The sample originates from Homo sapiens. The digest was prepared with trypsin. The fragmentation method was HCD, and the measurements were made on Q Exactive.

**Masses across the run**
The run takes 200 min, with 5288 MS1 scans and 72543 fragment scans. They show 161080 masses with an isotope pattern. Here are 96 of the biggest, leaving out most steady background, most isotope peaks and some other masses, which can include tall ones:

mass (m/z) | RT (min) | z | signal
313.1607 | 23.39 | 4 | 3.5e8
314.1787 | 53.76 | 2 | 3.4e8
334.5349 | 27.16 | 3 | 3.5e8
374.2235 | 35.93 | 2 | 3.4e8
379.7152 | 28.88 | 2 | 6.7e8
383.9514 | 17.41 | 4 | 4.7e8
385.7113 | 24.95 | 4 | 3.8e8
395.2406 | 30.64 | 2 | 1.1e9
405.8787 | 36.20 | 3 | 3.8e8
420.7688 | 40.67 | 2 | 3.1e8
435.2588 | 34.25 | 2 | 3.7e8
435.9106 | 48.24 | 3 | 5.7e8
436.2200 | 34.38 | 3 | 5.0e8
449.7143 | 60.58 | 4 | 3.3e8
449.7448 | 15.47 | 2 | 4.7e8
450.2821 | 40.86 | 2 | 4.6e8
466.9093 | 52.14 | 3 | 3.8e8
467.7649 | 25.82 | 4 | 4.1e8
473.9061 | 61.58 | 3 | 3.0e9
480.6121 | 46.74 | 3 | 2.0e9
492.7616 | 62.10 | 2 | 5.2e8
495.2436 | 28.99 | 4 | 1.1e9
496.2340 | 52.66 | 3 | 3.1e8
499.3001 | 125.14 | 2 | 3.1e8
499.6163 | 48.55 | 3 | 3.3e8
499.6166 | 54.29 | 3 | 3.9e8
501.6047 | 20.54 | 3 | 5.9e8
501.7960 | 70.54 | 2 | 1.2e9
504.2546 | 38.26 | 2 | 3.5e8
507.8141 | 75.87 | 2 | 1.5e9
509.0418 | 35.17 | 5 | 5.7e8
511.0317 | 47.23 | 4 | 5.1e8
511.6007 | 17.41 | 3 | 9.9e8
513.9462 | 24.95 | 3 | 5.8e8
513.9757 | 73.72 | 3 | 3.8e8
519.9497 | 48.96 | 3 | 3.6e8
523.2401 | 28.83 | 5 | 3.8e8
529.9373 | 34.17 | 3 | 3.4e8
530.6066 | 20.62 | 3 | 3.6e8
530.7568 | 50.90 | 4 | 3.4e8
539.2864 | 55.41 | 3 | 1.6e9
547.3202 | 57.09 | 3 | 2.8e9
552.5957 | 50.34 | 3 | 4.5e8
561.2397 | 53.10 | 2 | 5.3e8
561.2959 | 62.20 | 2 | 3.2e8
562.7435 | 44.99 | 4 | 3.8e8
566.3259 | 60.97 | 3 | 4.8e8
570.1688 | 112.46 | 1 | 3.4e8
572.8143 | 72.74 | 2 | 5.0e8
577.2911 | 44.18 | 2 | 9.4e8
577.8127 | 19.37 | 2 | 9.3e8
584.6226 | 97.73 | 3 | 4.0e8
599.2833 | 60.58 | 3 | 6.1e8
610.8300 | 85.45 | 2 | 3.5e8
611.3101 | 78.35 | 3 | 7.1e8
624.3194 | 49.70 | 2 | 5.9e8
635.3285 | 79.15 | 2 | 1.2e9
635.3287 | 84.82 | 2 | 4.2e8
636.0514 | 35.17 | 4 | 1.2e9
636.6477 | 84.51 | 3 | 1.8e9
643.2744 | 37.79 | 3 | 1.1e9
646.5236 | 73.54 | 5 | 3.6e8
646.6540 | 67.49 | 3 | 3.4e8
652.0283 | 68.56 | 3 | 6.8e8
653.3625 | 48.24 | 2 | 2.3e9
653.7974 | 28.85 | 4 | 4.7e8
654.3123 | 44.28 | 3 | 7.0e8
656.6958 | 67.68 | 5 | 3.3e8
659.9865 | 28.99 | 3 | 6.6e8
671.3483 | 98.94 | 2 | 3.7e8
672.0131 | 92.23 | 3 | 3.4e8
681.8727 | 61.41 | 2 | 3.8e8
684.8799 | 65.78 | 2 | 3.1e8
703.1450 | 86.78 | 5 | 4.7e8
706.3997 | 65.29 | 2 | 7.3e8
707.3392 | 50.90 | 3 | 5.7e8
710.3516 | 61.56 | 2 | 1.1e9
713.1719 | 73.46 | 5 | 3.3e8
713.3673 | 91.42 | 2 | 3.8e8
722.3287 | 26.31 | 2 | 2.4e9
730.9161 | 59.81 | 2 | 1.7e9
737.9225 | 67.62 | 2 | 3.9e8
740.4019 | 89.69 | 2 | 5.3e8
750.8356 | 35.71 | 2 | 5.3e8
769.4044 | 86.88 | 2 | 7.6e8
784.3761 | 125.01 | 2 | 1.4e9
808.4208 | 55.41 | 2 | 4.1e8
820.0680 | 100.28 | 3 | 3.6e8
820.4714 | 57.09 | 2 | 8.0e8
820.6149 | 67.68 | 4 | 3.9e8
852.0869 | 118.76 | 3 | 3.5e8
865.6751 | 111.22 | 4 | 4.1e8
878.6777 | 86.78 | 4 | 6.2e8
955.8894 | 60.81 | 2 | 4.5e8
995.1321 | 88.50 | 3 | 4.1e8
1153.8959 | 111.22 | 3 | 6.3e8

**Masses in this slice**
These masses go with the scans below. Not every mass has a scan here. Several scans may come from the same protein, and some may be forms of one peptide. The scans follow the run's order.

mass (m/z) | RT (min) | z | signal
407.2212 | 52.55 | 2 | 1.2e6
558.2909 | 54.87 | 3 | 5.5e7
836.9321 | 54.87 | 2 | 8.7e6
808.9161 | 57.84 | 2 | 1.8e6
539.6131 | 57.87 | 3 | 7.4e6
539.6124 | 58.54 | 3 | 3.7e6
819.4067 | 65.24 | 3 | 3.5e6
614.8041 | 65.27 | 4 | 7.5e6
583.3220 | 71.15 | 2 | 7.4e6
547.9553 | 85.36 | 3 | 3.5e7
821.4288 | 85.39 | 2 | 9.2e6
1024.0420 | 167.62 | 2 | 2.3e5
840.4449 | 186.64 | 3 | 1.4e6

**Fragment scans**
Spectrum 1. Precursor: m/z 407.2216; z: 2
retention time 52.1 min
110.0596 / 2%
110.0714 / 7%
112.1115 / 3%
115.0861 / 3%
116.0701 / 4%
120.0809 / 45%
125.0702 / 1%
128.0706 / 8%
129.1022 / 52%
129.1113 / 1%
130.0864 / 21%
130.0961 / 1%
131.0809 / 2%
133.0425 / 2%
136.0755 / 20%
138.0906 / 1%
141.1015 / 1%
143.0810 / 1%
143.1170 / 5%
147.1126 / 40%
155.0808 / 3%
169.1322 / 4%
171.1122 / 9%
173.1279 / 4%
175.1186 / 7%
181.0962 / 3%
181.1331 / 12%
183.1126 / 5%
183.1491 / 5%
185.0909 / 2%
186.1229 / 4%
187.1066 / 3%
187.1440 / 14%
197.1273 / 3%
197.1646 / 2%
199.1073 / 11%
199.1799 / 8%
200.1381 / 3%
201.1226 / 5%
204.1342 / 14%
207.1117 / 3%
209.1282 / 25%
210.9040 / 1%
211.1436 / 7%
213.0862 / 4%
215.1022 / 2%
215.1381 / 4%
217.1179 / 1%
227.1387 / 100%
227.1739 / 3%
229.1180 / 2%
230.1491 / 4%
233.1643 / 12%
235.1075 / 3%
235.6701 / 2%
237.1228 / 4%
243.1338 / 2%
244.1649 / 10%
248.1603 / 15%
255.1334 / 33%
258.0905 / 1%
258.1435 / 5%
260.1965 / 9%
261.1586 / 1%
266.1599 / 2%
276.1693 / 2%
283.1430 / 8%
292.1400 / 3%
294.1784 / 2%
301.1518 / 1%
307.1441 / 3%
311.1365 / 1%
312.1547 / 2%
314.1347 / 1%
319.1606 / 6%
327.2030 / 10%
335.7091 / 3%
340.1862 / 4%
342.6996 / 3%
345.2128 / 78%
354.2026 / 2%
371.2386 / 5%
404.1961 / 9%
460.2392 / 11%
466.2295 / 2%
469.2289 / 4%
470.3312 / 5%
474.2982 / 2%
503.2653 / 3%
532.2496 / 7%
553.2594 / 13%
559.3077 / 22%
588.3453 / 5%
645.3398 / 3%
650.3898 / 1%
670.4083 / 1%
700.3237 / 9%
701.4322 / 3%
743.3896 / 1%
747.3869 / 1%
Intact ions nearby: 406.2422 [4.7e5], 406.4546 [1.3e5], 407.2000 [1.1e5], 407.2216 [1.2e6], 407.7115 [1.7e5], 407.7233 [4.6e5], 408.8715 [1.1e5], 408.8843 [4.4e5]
Rank 1: (+26)-EVVDPTK (70%)
Peak identities: 128.0706 [a1] | 129.1022 [y1-H2O] | 130.0864 [y1-NH3] | 147.1126 [y1] | 171.1122 [int(PT-CO)] | 181.0962 [int(PT-H2O)] | 185.0909 [int(DP-CO)] | 187.1066 [int(VD-CO)] | 199.1073 [int(PT)] | 213.0862 [int(DP)] | 215.1022 [int(VD)] | 227.1387 [a2] | 230.1491 [y2-H2O] | 237.1228 [b2-H2O] | 248.1603 [y2] | 255.1334 [b2] | 312.1547 [int(VDP)] | 314.1347 [int(DPT)] | 327.2030 [y3-H2O] | 345.2128 [y3] | 354.2026 [b3] | 460.2392 [y4] | 469.2289 [b4] | 559.3077 [y5]

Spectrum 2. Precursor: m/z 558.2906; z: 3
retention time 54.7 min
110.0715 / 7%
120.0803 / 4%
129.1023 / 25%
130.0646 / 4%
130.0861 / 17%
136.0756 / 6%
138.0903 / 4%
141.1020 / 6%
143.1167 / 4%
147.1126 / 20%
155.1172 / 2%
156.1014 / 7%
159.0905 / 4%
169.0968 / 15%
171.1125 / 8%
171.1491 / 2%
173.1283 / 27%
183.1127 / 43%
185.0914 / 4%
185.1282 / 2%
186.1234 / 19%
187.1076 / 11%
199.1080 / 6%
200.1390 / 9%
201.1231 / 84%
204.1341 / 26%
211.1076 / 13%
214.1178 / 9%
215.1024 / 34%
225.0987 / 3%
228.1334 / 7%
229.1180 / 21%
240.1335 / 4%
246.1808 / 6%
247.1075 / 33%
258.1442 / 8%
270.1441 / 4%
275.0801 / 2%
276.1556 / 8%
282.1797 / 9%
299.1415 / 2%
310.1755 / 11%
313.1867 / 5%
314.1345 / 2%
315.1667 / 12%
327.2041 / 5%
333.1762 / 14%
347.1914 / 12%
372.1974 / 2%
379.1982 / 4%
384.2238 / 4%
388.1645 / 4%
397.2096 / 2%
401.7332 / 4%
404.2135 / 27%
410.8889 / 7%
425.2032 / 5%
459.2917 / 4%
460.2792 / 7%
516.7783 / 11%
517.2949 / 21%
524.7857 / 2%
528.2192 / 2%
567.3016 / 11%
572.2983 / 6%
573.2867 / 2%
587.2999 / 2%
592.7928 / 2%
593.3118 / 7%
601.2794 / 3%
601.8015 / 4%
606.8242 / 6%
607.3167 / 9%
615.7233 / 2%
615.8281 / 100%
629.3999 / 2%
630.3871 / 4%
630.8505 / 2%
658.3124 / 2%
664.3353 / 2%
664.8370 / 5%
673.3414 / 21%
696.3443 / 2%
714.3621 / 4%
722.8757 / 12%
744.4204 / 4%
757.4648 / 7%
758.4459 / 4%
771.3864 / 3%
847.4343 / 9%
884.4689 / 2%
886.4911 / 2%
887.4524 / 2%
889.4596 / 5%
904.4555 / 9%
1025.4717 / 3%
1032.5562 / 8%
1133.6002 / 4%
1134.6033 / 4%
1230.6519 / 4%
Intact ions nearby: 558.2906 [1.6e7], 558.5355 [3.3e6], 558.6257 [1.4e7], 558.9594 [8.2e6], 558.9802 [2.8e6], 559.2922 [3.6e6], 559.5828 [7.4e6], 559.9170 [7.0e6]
Rank 1: EVVDPTKC(cam)NLLAE(cam)K (55%); else EVVDPTKC(cam)NLLAEK(cam) (15%)
The doubt is over which residue is modified.
Peak identities under the best match: 129.1023 [y1-H2O] | 130.0861 [y1-NH3] | 147.1126 [y1] | 171.1125 [int(PT-CO)] | 185.1282 [int(LA)] | 187.1076 [int(VD-CO)] | 199.1080 [int(PT)] | 200.1390 [int(NL-CO)] | 201.1231 [a2] | 211.1076 [b2-H2O] | 215.1024 [int(VD)] | 228.1334 [int(NL)] | 229.1180 [b2] | 275.0801 [int(C(cam)N)] | 310.1755 [b3-H2O] | 314.1345 [int(DPT)] | 315.1667 [y2-H2O] | 327.2041 [int(PTK)] | 333.1762 [y2] | 388.1645 [int(C(cam)NL)] | 404.2135 [y3] | 425.2032 [b4-H2O] | 516.7783 [y8^2] | 517.2949 [y4] | 567.3016 [y9^2] | 601.2794 [int(PTKC(cam)N)] | 606.8242 [y10-H2O^2] | 607.3167 [y10-NH3^2] | 615.8281 [y10^2] | 630.3871 [y5] | 664.3353 [y11-H2O^2] | 673.3414 [y11^2] | 714.3621 [y12-NH3^2] | 722.8757 [y12^2] | 744.4204 [y6] | 904.4555 [y7] | 1025.4717 [b9-H2O] | 1032.5562 [y8] | 1133.6002 [y9] | 1134.6033 [y9 M+1] | 1230.6519 [y10]

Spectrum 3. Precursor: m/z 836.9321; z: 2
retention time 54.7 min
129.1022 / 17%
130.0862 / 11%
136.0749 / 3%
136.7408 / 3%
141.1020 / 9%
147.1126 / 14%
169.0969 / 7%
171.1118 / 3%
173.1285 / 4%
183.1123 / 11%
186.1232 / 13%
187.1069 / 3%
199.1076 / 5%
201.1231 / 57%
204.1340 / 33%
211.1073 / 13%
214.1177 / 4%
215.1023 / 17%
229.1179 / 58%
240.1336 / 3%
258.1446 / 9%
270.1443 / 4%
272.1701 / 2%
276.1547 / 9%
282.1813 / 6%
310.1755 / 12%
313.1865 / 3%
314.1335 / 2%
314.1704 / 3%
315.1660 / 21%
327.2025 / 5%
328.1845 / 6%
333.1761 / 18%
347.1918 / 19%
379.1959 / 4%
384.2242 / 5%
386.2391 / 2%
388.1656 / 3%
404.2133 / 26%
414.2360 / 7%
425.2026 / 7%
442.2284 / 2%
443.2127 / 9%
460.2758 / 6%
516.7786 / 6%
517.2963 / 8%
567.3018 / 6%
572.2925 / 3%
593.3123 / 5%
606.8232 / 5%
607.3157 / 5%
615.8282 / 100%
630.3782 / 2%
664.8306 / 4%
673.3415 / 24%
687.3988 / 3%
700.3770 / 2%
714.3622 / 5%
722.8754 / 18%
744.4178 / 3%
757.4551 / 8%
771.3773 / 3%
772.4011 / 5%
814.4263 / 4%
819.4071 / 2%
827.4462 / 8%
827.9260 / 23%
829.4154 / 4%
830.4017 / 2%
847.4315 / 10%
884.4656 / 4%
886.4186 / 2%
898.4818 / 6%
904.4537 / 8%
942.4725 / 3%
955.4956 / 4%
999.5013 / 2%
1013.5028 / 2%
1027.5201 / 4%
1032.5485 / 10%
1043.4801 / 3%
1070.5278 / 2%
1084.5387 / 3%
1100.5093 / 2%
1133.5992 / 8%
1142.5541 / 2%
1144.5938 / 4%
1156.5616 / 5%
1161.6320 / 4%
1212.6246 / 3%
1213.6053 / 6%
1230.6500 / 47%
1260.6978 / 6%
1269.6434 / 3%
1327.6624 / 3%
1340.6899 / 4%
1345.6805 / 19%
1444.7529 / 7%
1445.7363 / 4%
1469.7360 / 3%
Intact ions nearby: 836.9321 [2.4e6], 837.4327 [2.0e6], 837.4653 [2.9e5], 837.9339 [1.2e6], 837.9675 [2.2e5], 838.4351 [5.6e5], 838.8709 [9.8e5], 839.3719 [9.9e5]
Rank 1: EVVDPTKC(cam)NLLAE(cam)K (40%); else EVVDPTKC(cam)NLLAEK(cam) (35%)
The doubt is over which residue is modified.
Peak identities under the best match: 129.1022 [y1-H2O] | 130.0862 [y1-NH3] | 147.1126 [y1] | 171.1118 [int(PT-CO)] | 187.1069 [int(VD-CO)] | 199.1076 [int(PT)] | 201.1231 [a2] | 211.1073 [b2-H2O] | 215.1023 [int(VD)] | 229.1179 [b2] | 310.1755 [b3-H2O] | 314.1335 [int(DPT)] | 314.1704 [int(VVD)] | 315.1660 [y2-H2O] | 327.2025 [int(PTK)] | 328.1845 [b3] | 333.1761 [y2] | 388.1656 [int(C(cam)NL)] | 404.2133 [y3] | 425.2026 [b4-H2O] | 442.2284 [int(DPTK)] | 443.2127 [b4] | 516.7786 [y8^2] | 517.2963 [y4] | 567.3018 [y9^2] | 606.8232 [y10-H2O^2] | 607.3157 [y10-NH3^2] | 615.8282 [y10^2] | 630.3782 [y5] | 664.8306 [y11-NH3^2] | 673.3415 [y11^2] | 714.3622 [y12-NH3^2] | 722.8754 [y12^2] | 744.4178 [y6] | 827.9260 [prec-H2O^2] | 904.4537 [y7] | 1032.5485 [y8] | 1043.4801 [b9] | 1133.5992 [y9] | 1156.5616 [b10] | 1230.6500 [y10] | 1269.6434 [b11] | 1327.6624 [y11-H2O] | 1340.6899 [b12] | 1345.6805 [y11] | 1444.7529 [y12]

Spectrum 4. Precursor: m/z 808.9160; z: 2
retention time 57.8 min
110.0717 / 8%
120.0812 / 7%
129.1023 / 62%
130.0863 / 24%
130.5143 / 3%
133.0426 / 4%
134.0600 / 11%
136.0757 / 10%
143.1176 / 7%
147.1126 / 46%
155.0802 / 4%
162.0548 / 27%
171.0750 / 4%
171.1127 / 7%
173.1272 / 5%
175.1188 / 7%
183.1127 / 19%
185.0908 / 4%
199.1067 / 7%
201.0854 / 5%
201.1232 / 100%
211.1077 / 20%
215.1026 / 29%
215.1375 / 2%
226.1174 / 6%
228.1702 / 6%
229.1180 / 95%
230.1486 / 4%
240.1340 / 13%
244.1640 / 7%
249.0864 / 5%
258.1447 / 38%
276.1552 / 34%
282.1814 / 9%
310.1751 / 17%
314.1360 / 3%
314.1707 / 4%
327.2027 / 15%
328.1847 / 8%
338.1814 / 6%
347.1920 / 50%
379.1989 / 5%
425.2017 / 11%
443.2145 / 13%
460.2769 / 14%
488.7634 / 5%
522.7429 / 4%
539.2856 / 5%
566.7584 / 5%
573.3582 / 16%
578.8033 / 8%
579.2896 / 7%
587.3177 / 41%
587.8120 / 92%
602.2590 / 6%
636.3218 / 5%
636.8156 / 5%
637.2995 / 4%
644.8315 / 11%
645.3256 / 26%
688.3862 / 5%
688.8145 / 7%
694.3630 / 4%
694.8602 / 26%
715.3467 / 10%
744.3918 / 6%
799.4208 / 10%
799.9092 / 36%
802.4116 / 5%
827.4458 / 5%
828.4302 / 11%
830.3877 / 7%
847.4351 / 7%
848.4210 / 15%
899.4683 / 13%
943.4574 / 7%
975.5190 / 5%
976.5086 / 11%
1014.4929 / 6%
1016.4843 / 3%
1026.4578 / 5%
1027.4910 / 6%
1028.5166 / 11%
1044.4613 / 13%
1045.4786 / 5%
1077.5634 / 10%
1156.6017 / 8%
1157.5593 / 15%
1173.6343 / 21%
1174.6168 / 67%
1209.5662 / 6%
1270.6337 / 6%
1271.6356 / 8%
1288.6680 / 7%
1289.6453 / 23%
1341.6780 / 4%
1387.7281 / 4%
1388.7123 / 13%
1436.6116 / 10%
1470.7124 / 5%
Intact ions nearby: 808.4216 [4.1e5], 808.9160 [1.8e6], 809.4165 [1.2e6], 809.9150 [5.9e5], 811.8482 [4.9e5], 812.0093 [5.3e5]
Rank 1: EVVDPTKC(cam)N(deam)LLAEK (99%)
Peak identities: 129.1023 [y1-H2O] | 130.0863 [y1-NH3] | 133.0426 [imm. C(cam)] | 147.1126 [y1] | 171.1127 [int(PT-CO)] | 199.1067 [int(PT)] | 201.0854 [int(AE)] | 201.1232 [a2] | 211.1077 [b2-H2O] | 215.1026 [int(VD)] | 229.1180 [b2] | 230.1486 [int(TK)] | 258.1447 [y2-H2O] | 276.1552 [y2] | 310.1751 [b3-H2O] | 314.1360 [int(DPT)] | 314.1707 [int(VVD)] | 327.2027 [int(PTK)] | 328.1847 [b3] | 347.1920 [y3] | 425.2017 [b4-H2O] | 443.2145 [b4] | 460.2769 [y4] | 488.7634 [y8^2] | 522.7429 [b9^2] | 539.2856 [y9^2] | 573.3582 [y5] | 578.8033 [y10-H2O^2] | 579.2896 [b10^2] | 587.8120 [y10^2] | 602.2590 [int(PTKC(cam)N(deam))] | 636.3218 [y11-H2O^2] | 636.8156 [y11-NH3^2] | 645.3256 [y11^2] | 688.3862 [y6] | 694.8602 [y12^2] | 715.3467 [int(PTKC(cam)N(deam)L)] | 744.3918 [y13^2] | 799.9092 [prec-H2O^2] | 848.4210 [y7] | 976.5086 [y8] | 1026.4578 [b9-H2O] | 1044.4613 [b9] | 1077.5634 [y9] | 1156.6017 [y10-H2O] | 1157.5593 [b10] | 1174.6168 [y10] | 1270.6337 [b11] | 1271.6356 [y11-H2O] | 1289.6453 [y11] | 1341.6780 [b12] | 1388.7123 [y12] | 1470.7124 [b13]

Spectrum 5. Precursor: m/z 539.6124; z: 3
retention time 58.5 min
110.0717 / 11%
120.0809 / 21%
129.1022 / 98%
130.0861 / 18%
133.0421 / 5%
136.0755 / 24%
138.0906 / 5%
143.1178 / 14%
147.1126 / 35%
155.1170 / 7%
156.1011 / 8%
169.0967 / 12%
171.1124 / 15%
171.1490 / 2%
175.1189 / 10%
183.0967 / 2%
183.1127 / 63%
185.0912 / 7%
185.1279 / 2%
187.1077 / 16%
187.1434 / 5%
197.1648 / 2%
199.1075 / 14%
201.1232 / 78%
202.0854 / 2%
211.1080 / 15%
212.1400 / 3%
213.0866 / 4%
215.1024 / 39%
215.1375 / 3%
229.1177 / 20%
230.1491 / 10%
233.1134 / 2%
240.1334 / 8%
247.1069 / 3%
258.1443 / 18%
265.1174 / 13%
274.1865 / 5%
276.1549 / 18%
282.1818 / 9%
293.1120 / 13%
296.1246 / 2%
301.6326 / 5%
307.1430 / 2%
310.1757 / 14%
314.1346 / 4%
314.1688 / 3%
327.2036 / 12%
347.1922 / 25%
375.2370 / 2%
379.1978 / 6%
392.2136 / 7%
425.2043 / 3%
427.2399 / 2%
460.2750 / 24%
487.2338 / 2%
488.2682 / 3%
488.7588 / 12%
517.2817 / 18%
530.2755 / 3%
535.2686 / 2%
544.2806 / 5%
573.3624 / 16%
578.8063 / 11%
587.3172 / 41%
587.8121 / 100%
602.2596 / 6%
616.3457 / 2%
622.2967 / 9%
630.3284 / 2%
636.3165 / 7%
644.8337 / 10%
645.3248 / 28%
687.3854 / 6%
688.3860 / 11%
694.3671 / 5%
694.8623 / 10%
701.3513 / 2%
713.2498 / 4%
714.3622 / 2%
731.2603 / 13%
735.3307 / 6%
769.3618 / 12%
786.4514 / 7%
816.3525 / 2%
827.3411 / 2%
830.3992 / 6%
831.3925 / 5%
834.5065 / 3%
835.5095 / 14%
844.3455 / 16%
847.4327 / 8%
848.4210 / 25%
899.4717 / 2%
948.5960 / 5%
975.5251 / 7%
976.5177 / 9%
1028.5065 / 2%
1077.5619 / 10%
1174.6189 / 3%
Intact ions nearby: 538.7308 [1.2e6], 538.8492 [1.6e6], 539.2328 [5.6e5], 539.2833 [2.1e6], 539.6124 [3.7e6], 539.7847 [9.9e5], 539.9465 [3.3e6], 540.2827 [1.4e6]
The same neutral mass as scan 4, in a different charge state. Shared peaks include scan 4's y7, y8, y8^2, y9, y10, y10^2, y11^2 and y12^2.
Rank 1: EVVDPTKC(cam)N(deam)LLAEK (99%)
Peak identities: 129.1022 [y1-H2O] | 130.0861 [y1-NH3] | 133.0421 [imm. C(cam)] | 147.1126 [y1] | 171.1124 [int(PT-CO)] | 185.0912 [int(DP-CO)] | 185.1279 [int(LA)] | 187.1077 [int(VD-CO)] | 199.1075 [int(PT)] | 201.1232 [a2] | 211.1080 [b2-H2O] | 212.1400 [int(TK-H2O)] | 213.0866 [int(DP)] | 215.1024 [int(VD)] | 229.1177 [b2] | 230.1491 [int(TK)] | 258.1443 [y2-H2O] | 276.1549 [y2] | 296.1246 [int(DPT-H2O)] | 310.1757 [b3-H2O] | 314.1346 [int(DPT)] | 314.1688 [int(VVD)] | 327.2036 [int(PTK)] | 347.1922 [y3] | 425.2043 [b4-H2O] | 460.2750 [y4] | 487.2338 [int(PTKC(cam))] | 488.7588 [y8^2] | 530.2755 [y9-H2O^2] | 573.3624 [y5] | 578.8063 [y10-H2O^2] | 587.8121 [y10^2] | 602.2596 [int(PTKC(cam)N(deam))] | 636.3165 [y11-H2O^2] | 645.3248 [y11^2] | 688.3860 [y6] | 694.8623 [y12^2] | 830.3992 [y7-H2O] | 831.3925 [y7-NH3] | 848.4210 [y7] | 976.5177 [y8] | 1077.5619 [y9] | 1174.6189 [y10]

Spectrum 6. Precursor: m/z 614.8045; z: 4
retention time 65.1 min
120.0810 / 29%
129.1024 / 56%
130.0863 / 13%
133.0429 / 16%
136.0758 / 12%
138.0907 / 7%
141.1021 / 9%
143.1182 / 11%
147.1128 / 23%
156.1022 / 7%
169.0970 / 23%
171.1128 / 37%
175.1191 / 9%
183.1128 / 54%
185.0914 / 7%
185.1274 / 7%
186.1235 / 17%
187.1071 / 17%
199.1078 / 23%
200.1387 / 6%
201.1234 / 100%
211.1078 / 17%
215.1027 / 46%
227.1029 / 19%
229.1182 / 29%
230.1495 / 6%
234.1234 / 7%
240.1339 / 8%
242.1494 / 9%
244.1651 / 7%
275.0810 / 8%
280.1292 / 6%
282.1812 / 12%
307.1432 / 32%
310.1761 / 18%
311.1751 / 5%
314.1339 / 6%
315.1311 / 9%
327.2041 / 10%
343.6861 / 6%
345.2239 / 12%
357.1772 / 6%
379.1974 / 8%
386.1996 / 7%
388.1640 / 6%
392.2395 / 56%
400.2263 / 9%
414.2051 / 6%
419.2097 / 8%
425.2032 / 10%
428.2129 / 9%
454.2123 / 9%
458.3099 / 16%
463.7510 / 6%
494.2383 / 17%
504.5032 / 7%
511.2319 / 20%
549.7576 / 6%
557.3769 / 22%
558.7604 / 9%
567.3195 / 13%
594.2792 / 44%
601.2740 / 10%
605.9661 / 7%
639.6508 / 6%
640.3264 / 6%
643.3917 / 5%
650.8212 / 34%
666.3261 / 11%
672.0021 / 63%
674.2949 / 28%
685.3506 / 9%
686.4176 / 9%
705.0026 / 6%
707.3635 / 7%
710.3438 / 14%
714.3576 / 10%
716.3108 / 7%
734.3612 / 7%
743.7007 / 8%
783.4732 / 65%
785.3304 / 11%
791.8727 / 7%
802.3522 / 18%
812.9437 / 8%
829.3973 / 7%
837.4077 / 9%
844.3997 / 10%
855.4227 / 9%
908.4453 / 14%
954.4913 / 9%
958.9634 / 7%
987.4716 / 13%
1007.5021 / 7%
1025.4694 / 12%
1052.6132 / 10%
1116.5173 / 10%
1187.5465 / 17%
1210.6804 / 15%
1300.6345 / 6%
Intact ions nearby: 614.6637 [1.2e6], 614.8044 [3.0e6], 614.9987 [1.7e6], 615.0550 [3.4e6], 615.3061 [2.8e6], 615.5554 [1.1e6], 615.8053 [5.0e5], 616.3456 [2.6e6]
Against scan 4, the neutral mass is about 839.37 Da heavier. Recurring here: that scan's b2 and y1. Moved by the same mass, divided by the ion's charge: that scan's y8^2 to 908.4453 (y14^2 here), y9^2 to 958.9634 (y15^2 here), y10^2 to 1007.5021 (y16^2 here).
Rank 1: EVVDPTKC(cam)NLLAEK(cam)QYGFC(cam)K (90%)
Peak identities: 120.0810 [imm. F] | 129.1024 [y1-H2O] | 130.0863 [y1-NH3] | 133.0429 [imm. C(cam)] | 136.0758 [imm. Y] | 147.1128 [y1] | 171.1128 [int(PT-CO)] | 185.1274 [int(LA)] | 187.1071 [int(VD-CO)] | 199.1078 [int(PT)] | 201.1234 [a2] | 211.1078 [b2-H2O] | 215.1027 [int(VD)] | 229.1182 [b2] | 230.1495 [int(TK)] | 275.0810 [int(C(cam)N)] | 307.1432 [y2] | 310.1761 [b3-H2O] | 314.1339 [int(DPT)] | 327.2041 [int(PTK)] | 388.1640 [int(C(cam)NL)] | 425.2032 [b4-H2O] | 454.2123 [y3] | 494.2383 [y7^2] | 511.2319 [y4] | 549.7576 [y8-H2O^2] | 558.7604 [y8^2] | 594.2792 [y9^2] | 601.2740 [int(PTKC(cam)N)] | 605.9661 [y14^3] | 639.6508 [y15^3] | 650.8212 [y10^2] | 672.0021 [y16^3] | 674.2949 [y5] | 707.3635 [y11^2] | 710.3438 [y17^3] | 714.3576 [int(PTKC(cam)NL)] | 785.3304 [y6-NH3] | 802.3522 [y6] | 844.3997 [y13^2] | 908.4453 [y14^2] | 958.9634 [y15^2] | 987.4716 [y7] | 1007.5021 [y16^2] | 1025.4694 [b9-H2O] | 1116.5173 [y8] | 1187.5465 [y9] | 1300.6345 [y10]

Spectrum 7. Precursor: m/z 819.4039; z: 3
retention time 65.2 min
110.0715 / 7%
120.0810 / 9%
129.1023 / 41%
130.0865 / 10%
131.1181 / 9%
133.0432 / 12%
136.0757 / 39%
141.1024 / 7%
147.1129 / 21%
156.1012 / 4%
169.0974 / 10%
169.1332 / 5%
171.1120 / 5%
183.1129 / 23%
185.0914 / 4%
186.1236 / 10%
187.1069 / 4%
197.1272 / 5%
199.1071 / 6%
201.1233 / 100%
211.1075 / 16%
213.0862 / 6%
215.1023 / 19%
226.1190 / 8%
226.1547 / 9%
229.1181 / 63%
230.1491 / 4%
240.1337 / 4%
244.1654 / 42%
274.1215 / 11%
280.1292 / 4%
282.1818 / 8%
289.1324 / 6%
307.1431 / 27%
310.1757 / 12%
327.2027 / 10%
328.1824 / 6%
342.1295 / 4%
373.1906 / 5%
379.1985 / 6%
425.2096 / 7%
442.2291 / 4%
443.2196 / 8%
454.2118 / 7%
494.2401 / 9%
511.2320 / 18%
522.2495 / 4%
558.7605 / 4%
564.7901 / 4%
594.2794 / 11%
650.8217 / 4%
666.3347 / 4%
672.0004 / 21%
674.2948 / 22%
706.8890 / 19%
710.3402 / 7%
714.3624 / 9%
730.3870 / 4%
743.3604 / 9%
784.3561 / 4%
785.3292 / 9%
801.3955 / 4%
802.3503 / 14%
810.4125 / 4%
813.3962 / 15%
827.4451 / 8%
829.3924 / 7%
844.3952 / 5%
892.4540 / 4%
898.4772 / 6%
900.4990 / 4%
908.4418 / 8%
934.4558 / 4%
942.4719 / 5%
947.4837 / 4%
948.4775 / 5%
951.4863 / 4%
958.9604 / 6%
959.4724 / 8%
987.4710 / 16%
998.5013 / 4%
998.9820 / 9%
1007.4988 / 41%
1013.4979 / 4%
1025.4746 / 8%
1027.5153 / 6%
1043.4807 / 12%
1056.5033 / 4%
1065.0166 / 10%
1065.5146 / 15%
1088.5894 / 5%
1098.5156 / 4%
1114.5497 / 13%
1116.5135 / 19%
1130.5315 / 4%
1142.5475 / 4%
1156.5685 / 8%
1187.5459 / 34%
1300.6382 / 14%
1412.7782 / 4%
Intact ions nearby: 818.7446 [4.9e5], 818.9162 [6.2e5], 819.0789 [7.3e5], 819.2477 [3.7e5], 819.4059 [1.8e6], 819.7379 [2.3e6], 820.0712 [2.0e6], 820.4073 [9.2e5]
The same neutral mass as scan 6, in a different charge state and at about the same time. The peaks in common include scan 6's y9^2, y10, y10^2, y13^2, y14^2, y15^2, y16^2 and y17^3.
Rank 1: EVVDPTKC(cam)NLLAEK(cam)QYGFC(cam)K (90%)
Peak identities: 120.0810 [imm. F] | 129.1023 [y1-H2O] | 130.0865 [y1-NH3] | 133.0432 [imm. C(cam)] | 136.0757 [imm. Y] | 147.1129 [y1] | 171.1120 [int(PT-CO)] | 185.0914 [int(DP-CO)] | 187.1069 [int(VD-CO)] | 199.1071 [int(PT)] | 201.1233 [a2] | 211.1075 [b2-H2O] | 213.0862 [int(DP)] | 215.1023 [int(VD)] | 229.1181 [b2] | 230.1491 [int(TK)] | 289.1324 [y2-H2O] | 307.1431 [y2] | 310.1757 [b3-H2O] | 327.2027 [int(PTK)] | 328.1824 [b3] | 425.2096 [b4-H2O] | 442.2291 [int(DPTK)] | 443.2196 [b4] | 454.2118 [y3] | 494.2401 [y7^2] | 511.2320 [y4] | 522.2495 [b9^2] | 558.7605 [y8^2] | 594.2794 [y9^2] | 650.8217 [y10^2] | 674.2948 [y5] | 710.3402 [y17^3] | 714.3624 [int(PTKC(cam)NL)] | 743.3604 [y18^3] | 785.3292 [y6-NH3] | 802.3503 [y6] | 813.3962 [prec-H2O^3] | 844.3952 [y13^2] | 908.4418 [y14^2] | 958.9604 [y15^2] | 987.4710 [y7] | 998.5013 [y16-H2O^2] | 998.9820 [y16-NH3^2] | 1007.4988 [y16^2] | 1025.4746 [b9-H2O] | 1043.4807 [b9] | 1056.5033 [y17-NH3^2] | 1065.0166 [y17^2] | 1065.5146 [y17^2 M+1] | 1098.5156 [y8-H2O] | 1114.5497 [y18^2] | 1116.5135 [y8] | 1156.5685 [b10] | 1187.5459 [y9] | 1300.6382 [y10]

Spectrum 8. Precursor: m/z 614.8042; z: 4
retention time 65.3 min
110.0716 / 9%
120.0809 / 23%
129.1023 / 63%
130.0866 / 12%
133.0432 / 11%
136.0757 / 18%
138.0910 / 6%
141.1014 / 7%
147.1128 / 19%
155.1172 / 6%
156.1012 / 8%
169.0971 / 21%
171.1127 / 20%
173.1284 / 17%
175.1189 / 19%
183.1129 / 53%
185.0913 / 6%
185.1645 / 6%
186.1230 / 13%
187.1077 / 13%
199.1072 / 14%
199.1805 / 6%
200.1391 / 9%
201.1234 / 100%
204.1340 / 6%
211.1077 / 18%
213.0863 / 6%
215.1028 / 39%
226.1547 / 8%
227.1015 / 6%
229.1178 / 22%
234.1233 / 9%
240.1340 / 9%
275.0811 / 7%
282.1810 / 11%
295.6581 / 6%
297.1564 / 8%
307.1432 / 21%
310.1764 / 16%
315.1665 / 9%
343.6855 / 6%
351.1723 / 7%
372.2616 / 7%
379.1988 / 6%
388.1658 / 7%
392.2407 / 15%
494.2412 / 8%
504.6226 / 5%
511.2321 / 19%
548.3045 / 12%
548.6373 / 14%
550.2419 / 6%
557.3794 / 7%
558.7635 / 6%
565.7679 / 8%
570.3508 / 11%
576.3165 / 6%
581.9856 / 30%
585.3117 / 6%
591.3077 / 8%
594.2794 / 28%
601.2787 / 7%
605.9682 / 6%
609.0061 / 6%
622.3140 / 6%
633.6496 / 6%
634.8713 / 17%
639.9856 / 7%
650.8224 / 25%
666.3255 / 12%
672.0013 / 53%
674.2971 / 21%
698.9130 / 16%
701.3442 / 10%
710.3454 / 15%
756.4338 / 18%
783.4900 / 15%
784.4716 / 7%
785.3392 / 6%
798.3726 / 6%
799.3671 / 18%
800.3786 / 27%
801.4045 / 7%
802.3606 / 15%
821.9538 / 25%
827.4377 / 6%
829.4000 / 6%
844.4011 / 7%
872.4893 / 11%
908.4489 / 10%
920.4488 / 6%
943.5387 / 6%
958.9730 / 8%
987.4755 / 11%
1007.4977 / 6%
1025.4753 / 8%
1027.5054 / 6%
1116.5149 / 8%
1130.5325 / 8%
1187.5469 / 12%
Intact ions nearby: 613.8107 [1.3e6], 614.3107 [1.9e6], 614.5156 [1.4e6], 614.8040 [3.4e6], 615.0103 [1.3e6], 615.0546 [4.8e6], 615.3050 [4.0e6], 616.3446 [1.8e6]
The same precursor as scan 6 and at about the same time. Shared peaks include that scan's y10^2, y13^2, y14^2, y14^3, y15^2, y16^2, y16^3 and y17^3.
Rank 1: EVVDPTKC(cam)NLLAEK(cam)QYGFC(cam)K (90%)
Peak identities: 120.0809 [imm. F] | 129.1023 [y1-H2O] | 130.0866 [y1-NH3] | 133.0432 [imm. C(cam)] | 136.0757 [imm. Y] | 147.1128 [y1] | 201.1234 [a2] | 211.1077 [b2-H2O] | 229.1178 [b2] | 307.1432 [y2] | 310.1764 [b3-H2O] | 388.1658 [int(C(cam)NL)] | 494.2412 [y7^2] | 511.2321 [y4] | 558.7635 [y8^2] | 594.2794 [y9^2] | 601.2787 [int(PTKC(cam)N)] | 605.9682 [y14^3] | 650.8224 [y10^2] | 672.0013 [y16^3] | 674.2971 [y5] | 710.3454 [y17^3] | 802.3606 [y6] | 844.4011 [y13^2] | 908.4489 [y14^2] | 958.9730 [y15^2] | 987.4755 [y7] | 1007.4977 [y16^2] | 1025.4753 [b9-H2O] | 1116.5149 [y8] | 1187.5469 [y9]

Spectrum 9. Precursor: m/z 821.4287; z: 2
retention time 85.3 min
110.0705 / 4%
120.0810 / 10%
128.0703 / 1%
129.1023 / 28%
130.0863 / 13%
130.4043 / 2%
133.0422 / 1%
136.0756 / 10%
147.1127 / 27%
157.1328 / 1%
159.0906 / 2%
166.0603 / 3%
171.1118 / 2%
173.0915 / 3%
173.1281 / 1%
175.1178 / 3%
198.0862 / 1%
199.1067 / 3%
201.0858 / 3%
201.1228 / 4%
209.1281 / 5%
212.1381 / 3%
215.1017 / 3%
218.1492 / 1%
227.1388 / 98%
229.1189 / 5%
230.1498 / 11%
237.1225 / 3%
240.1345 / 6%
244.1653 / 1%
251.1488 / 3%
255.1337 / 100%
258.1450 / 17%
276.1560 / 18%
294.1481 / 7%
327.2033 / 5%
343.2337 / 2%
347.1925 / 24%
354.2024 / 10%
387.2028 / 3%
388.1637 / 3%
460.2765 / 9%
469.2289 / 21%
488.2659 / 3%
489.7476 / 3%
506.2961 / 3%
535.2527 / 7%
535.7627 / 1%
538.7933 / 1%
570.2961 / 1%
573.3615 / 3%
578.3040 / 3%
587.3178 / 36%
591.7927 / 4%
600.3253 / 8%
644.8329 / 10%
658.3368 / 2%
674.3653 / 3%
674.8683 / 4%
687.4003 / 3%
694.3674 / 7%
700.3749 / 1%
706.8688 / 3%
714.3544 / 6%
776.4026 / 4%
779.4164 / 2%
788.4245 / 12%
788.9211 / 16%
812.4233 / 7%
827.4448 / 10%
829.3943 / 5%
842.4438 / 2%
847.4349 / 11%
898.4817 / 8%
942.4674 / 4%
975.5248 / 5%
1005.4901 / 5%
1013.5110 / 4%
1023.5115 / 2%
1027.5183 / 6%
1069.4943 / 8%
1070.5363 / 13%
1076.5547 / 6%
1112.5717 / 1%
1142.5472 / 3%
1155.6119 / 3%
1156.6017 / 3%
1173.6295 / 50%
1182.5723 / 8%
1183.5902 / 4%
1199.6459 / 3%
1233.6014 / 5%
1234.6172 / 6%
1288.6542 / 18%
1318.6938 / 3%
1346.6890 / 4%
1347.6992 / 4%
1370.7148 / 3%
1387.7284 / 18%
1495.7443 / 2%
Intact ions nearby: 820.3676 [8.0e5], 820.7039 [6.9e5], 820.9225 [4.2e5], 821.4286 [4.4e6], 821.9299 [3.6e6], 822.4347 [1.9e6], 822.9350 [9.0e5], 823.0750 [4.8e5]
Against scan 4, this peptide measures about 25.03 Da heavier. The peaks in common include scan 4's y1, y2, y3, y4 and y5. Shifted by that mass, divided by the ion's charge: that scan's b9 to 1069.4943, b9^2 to 535.2527, b10 to 1182.5723, b10^2 to 591.7927, b13 to 1495.7443.
Rank 1: (+26)-EVVDPTKC(cam)NLLAEK (90%)
Peak identities: 128.0703 [a1] | 129.1023 [y1-H2O] | 130.0863 [y1-NH3] | 133.0422 [imm. C(cam)] | 147.1127 [y1] | 171.1118 [int(PT-CO)] | 173.0915 [int(AE-CO)] | 199.1067 [int(PT)] | 201.0858 [int(AE)] | 212.1381 [int(TK-H2O)] | 215.1017 [int(VD)] | 227.1388 [a2] | 230.1498 [int(TK)] | 237.1225 [b2-H2O] | 255.1337 [b2] | 258.1450 [y2-H2O] | 276.1560 [y2] | 327.2033 [int(PTK)] | 347.1925 [y3] | 354.2024 [b3] | 388.1637 [int(C(cam)NL)] | 460.2765 [y4] | 469.2289 [b4] | 488.2659 [y8^2] | 535.2527 [b9^2] | 538.7933 [y9^2] | 573.3615 [y5] | 587.3178 [y10^2] | 591.7927 [b10^2] | 644.8329 [y11^2] | 687.4003 [y6] | 694.3674 [y12^2] | 812.4233 [prec-H2O^2] | 847.4349 [y7] | 975.5248 [y8] | 1069.4943 [b9] | 1155.6119 [y10-H2O] | 1156.6017 [y10-NH3] | 1173.6295 [y10] | 1182.5723 [b10] | 1288.6542 [y11] | 1387.7284 [y12] | 1495.7443 [b13]

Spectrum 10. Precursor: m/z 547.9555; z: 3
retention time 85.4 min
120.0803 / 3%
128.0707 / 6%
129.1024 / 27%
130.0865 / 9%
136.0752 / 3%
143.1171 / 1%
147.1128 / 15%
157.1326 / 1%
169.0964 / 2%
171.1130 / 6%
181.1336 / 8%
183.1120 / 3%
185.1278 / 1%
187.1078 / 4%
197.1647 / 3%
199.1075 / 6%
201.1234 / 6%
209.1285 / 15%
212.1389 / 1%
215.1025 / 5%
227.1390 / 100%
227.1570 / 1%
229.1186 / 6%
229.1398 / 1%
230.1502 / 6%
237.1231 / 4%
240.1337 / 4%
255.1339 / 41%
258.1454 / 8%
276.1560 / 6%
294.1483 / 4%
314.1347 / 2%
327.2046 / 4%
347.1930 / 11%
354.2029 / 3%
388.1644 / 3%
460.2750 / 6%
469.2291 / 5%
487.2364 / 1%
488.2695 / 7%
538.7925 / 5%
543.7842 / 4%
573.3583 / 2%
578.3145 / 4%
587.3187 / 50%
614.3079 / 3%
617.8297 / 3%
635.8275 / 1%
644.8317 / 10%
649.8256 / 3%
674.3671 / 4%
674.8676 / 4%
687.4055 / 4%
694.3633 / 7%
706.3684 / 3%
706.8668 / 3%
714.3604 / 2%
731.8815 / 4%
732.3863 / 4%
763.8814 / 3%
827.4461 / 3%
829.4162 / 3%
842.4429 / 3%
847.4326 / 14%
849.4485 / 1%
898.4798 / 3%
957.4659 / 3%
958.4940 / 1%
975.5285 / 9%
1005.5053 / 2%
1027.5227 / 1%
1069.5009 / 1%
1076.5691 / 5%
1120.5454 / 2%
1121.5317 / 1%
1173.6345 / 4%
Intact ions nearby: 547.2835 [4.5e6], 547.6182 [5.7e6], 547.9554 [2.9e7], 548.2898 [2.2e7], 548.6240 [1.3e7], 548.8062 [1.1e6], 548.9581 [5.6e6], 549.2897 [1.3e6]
The same neutral mass as scan 9, in a different charge state and at about the same time. The peaks in common include that scan's y7, y8, y8^2, y9^2, y10, y10^2, y11^2 and y12^2.
Rank 1: (+26)-EVVDPTKC(cam)NLLAEK (85%)
Peak identities: 128.0707 [a1] | 129.1024 [y1-H2O] | 130.0865 [y1-NH3] | 147.1128 [y1] | 157.1326 [int(LA-CO)] | 171.1130 [int(PT-CO)] | 185.1278 [int(LA)] | 187.1078 [int(VD-CO)] | 199.1075 [int(PT)] | 212.1389 [int(TK-H2O)] | 215.1025 [int(VD)] | 227.1390 [a2] | 230.1502 [int(TK)] | 237.1231 [b2-H2O] | 255.1339 [b2] | 258.1454 [y2-H2O] | 276.1560 [y2] | 314.1347 [int(DPT)] | 327.2046 [int(PTK)] | 347.1930 [y3] | 354.2029 [b3] | 388.1644 [int(C(cam)NL)] | 460.2750 [y4] | 469.2291 [b4] | 487.2364 [int(PTKC(cam))] | 488.2695 [y8^2] | 538.7925 [y9^2] | 573.3583 [y5] | 578.3145 [y10-H2O^2] | 587.3187 [y10^2] | 635.8275 [y11-H2O^2] | 644.8317 [y11^2] | 687.4055 [y6] | 694.3633 [y12^2] | 714.3604 [int(PTKC(cam)NL)] | 829.4162 [y7-H2O] | 847.4326 [y7] | 958.4940 [y8-NH3] | 975.5285 [y8] | 1069.5009 [b9] | 1076.5691 [y9] | 1173.6345 [y10]

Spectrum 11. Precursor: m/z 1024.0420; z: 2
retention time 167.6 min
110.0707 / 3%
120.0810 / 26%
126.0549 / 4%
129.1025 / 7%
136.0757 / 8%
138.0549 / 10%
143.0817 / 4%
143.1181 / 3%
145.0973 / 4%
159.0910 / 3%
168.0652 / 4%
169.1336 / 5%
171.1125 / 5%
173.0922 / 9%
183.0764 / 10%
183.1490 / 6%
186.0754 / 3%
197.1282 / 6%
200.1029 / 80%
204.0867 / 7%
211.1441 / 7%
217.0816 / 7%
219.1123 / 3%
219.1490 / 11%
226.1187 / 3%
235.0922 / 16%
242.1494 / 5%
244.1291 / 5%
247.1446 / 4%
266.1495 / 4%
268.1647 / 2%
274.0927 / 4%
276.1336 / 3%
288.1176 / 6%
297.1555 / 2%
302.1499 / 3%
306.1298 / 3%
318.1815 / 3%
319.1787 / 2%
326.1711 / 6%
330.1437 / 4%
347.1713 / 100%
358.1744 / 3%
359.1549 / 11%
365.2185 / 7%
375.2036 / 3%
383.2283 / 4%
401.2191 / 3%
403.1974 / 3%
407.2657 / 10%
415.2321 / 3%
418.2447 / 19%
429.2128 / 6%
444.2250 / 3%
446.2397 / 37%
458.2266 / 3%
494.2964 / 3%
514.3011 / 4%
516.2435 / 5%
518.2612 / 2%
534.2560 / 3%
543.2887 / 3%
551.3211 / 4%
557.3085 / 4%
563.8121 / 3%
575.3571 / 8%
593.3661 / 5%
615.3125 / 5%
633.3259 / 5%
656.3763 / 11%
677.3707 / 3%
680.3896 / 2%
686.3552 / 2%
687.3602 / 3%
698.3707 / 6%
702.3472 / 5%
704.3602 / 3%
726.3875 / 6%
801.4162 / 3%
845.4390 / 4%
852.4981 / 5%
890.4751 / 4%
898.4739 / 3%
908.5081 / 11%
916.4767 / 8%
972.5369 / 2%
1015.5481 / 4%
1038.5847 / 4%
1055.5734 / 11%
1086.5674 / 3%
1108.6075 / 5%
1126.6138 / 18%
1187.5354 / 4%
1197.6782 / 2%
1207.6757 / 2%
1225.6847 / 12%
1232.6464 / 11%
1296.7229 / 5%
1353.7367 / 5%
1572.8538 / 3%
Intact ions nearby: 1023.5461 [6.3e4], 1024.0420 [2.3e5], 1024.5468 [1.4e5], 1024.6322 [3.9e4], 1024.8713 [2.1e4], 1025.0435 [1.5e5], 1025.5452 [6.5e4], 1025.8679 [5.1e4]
Rank 1: AQFVPLPVSVSVEFAVAATD (99%)
Peak identities: 120.0810 [imm. F] | 143.0817 [int(AA)] | 143.1181 [int(AV-CO)] | 145.0973 [int(AT-CO)] | 169.1336 [int(VP-CO)] | 171.1125 [int(AV)] | 173.0922 [int(AT)] | 183.0764 [b2-NH3] | 183.1490 [int(PL-CO)] | 197.1282 [int(VP)] | 200.1029 [b2] | 211.1441 [int(PL)] | 217.0816 [y2-H2O] | 219.1123 [int(FA)] | 219.1490 [int(FV-CO)] | 226.1187 [int(AAT-H2O)] | 235.0922 [y2] | 242.1494 [int(AVA)] | 244.1291 [int(AAT)] | 247.1446 [int(FV)] | 276.1336 [int(QF)] | 288.1176 [y3-H2O] | 306.1298 [y3] | 318.1815 [int(FAV)] | 319.1787 [a3] | 330.1437 [b3-NH3] | 347.1713 [b3] | 359.1549 [y4-H2O] | 375.2036 [int(QFV)] | 383.2283 [int(PVSV)] | 407.2657 [int(VPLP)] | 418.2447 [a4] | 429.2128 [b4-NH3] | 446.2397 [b4] | 458.2266 [y5-H2O] | 494.2964 [int(PLPVS)] | 543.2887 [b5] | 593.3661 [int(PLPVSV)] | 656.3763 [b6] | 852.4981 [b8] | 1108.6075 [b11-NH3] | 1207.6757 [b12-NH3] | 1353.7367 [b13]

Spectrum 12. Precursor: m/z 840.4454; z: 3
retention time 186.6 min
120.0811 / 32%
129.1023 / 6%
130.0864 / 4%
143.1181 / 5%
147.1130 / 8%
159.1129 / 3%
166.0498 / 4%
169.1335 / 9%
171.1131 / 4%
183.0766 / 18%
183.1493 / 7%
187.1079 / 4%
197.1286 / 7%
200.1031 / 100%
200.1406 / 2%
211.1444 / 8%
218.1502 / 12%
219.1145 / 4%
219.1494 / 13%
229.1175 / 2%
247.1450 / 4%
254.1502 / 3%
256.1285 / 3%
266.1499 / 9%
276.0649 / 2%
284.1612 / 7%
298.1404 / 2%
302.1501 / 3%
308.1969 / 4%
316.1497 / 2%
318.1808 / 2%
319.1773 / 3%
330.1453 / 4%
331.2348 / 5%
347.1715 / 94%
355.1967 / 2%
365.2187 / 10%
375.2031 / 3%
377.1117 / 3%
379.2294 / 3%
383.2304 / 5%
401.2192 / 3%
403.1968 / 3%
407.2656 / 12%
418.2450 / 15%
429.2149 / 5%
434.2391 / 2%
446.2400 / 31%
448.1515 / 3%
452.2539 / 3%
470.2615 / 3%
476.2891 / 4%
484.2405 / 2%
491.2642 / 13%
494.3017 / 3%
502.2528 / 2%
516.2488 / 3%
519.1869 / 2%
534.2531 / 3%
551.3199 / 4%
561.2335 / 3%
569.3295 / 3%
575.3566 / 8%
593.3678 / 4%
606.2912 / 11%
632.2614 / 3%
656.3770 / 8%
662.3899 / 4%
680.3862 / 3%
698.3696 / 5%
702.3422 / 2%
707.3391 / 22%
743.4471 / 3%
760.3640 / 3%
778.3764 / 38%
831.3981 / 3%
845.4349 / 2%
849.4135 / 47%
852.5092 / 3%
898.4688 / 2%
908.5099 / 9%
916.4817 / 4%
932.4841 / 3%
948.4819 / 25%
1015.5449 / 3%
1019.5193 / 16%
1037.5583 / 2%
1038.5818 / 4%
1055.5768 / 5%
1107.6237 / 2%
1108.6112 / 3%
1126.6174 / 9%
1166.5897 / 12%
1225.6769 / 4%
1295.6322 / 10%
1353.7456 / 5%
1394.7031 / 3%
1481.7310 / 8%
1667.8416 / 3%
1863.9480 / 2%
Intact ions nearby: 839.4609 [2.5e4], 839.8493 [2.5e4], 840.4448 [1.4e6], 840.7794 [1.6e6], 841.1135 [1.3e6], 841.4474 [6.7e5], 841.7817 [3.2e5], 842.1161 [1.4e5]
Against scan 11, this peptide measures about 472.24 Da heavier. Recurring here: that scan's b2, b3, b4, b6 and b13. Shifted by that mass: scan 11's y2 to 707.3391 (y6 here), y3 to 778.3764 (y7 here).
Rank 1: AQFVPLPVSVSVEFAVAATDC(cam)IAK (99%)
Peak identities: 120.0811 [imm. F] | 129.1023 [y1-H2O] | 130.0864 [y1-NH3] | 143.1181 [int(AV-CO)] | 147.1130 [y1] | 159.1129 [int(VS-CO)] | 169.1335 [int(VP-CO)] | 171.1131 [int(AV)] | 183.0766 [b2-NH3] | 183.1493 [int(PL-CO)] | 187.1079 [int(VS)] | 197.1286 [int(VP)] | 200.1031 [b2] | 200.1406 [y2-H2O] | 211.1444 [int(PL)] | 218.1502 [y2] | 219.1145 [int(FA)] | 219.1494 [int(FV-CO)] | 229.1175 [int(VE)] | 247.1450 [int(FV)] | 266.1499 [int(PVS-H2O)] | 276.0649 [int(DC(cam))] | 284.1612 [int(PVS)] | 298.1404 [int(SVE-H2O)] | 308.1969 [int(PLP)] | 316.1497 [int(SVE)] | 318.1808 [int(FAV)] | 319.1773 [a3] | 330.1453 [b3-NH3] | 331.2348 [y3] | 347.1715 [b3] | 375.2031 [int(QFV)] | 377.1117 [int(TDC(cam))] | 383.2304 [int(PVSV)] | 407.2656 [int(VPLP)] | 418.2450 [a4] | 429.2149 [b4-NH3] | 446.2400 [b4] | 448.1515 [int(ATDC(cam))] | 470.2615 [int(PVSVS)] | 491.2642 [y4] | 569.3295 [int(PVSVSV)] | 593.3678 [int(PLPVSV)] | 606.2912 [y5] | 656.3770 [b6] | 707.3391 [y6] | 760.3640 [y7-H2O] | 778.3764 [y7] | 831.3981 [y8-H2O] | 849.4135 [y8] | 932.4841 [y18^2] | 948.4819 [y9] | 1019.5193 [y10] | 1037.5583 [y20^2] | 1107.6237 [b11-H2O] | 1108.6112 [b11-NH3] | 1166.5897 [y11] | 1295.6322 [y12] | 1353.7456 [b13] | 1394.7031 [y13] | 1481.7310 [y14] | 1667.8416 [y16] | 1863.9480 [y18]

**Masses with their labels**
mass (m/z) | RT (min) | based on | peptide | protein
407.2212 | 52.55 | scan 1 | (+26)-EVVDPTK (uncertain) | AHSG of Bos taurus, a contaminant, if the peptide is right
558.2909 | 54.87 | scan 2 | EVVDPTKC(cam)NLLAE(cam)K (uncertain) | AHSG of Bos taurus, a contaminant, if the peptide is right
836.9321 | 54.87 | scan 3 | EVVDPTKC(cam)NLLAE(cam)K (only a guess) | AHSG of Bos taurus, a contaminant, if the peptide is right
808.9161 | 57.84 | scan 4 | EVVDPTKC(cam)N(deam)LLAEK | AHSG of Bos taurus, a contaminant
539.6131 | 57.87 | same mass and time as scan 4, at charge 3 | EVVDPTKC(cam)N(deam)LLAEK | AHSG of Bos taurus, a contaminant
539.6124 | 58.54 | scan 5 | EVVDPTKC(cam)N(deam)LLAEK | AHSG of Bos taurus, a contaminant
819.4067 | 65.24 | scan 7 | EVVDPTKC(cam)NLLAEK(cam)QYGFC(cam)K | AHSG of Bos taurus, a contaminant
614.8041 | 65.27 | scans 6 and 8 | EVVDPTKC(cam)NLLAEK(cam)QYGFC(cam)K | AHSG of Bos taurus, a contaminant
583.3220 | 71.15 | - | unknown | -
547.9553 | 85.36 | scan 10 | (+26)-EVVDPTKC(cam)NLLAEK | AHSG of Bos taurus, a contaminant
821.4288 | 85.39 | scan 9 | (+26)-EVVDPTKC(cam)NLLAEK | AHSG of Bos taurus, a contaminant
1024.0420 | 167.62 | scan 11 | AQFVPLPVSVSVEFAVAATD | AHSG of Bos taurus, a contaminant
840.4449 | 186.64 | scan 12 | AQFVPLPVSVSVEFAVAATDC(cam)IAK | AHSG of Bos taurus, a contaminant

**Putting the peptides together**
- Scans 4, 5, 6, 7, 8, 9, 10, 11 and 12: 4 peptides of Alpha-2-HS-glycoprotein (AHSG, P12763, Bos taurus), a common contaminant. These scans cover residues 188-231 of its 359 residues. Scans 1, 2 and 3 may belong here too.